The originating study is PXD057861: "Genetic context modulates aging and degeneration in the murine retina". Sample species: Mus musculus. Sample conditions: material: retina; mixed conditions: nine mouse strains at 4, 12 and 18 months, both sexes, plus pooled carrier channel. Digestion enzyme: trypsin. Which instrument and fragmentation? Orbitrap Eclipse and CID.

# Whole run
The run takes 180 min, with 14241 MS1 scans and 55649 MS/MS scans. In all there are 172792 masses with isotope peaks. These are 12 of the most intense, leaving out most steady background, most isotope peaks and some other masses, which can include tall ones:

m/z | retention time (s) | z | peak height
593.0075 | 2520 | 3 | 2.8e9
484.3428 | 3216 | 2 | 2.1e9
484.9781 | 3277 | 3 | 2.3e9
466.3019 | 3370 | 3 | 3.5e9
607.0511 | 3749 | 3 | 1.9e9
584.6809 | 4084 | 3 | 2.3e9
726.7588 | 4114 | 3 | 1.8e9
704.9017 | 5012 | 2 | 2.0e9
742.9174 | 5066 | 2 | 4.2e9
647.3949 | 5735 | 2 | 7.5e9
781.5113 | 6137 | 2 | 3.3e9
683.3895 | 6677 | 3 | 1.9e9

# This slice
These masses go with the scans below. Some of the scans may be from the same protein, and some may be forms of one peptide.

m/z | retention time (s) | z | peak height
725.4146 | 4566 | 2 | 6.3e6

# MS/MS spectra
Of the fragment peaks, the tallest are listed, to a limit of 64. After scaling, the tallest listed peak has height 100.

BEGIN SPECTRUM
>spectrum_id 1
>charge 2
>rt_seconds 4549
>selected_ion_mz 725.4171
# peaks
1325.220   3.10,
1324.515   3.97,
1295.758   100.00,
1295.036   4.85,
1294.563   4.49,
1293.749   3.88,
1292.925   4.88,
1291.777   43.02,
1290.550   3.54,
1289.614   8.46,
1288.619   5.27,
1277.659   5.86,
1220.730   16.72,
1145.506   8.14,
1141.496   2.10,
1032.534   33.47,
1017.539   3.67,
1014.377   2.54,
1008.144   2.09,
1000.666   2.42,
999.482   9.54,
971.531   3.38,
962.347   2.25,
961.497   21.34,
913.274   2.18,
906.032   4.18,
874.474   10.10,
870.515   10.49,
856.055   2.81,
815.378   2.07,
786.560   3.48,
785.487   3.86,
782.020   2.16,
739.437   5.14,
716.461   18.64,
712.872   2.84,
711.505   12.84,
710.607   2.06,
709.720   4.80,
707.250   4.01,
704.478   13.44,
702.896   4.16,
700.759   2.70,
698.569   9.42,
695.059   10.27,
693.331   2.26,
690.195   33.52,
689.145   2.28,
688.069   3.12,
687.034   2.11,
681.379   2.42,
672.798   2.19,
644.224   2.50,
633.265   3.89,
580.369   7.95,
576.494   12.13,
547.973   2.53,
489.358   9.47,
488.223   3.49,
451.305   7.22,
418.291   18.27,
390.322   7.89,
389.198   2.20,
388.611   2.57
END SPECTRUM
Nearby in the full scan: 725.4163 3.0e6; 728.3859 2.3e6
Explained peaks: y6+ (1032.534), y5+ (961.497), b1+ (418.291), y4+ (874.474), b6+ (999.482), y2+ (580.369), y1+ (451.305), b4+ (739.437), a6+ (971.531)
Interpretation: [+304.2071]-LASYMEK[+304.2071] (0.99)
From: Keratin, type I cuticular Ha1 (Krt31, Q61765) (or a close relative), a common contaminant

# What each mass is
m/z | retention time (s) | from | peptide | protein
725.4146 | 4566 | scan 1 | [+304.2071]-LASYMEK[+304.2071] | Krt31 (or a close relative), a contaminant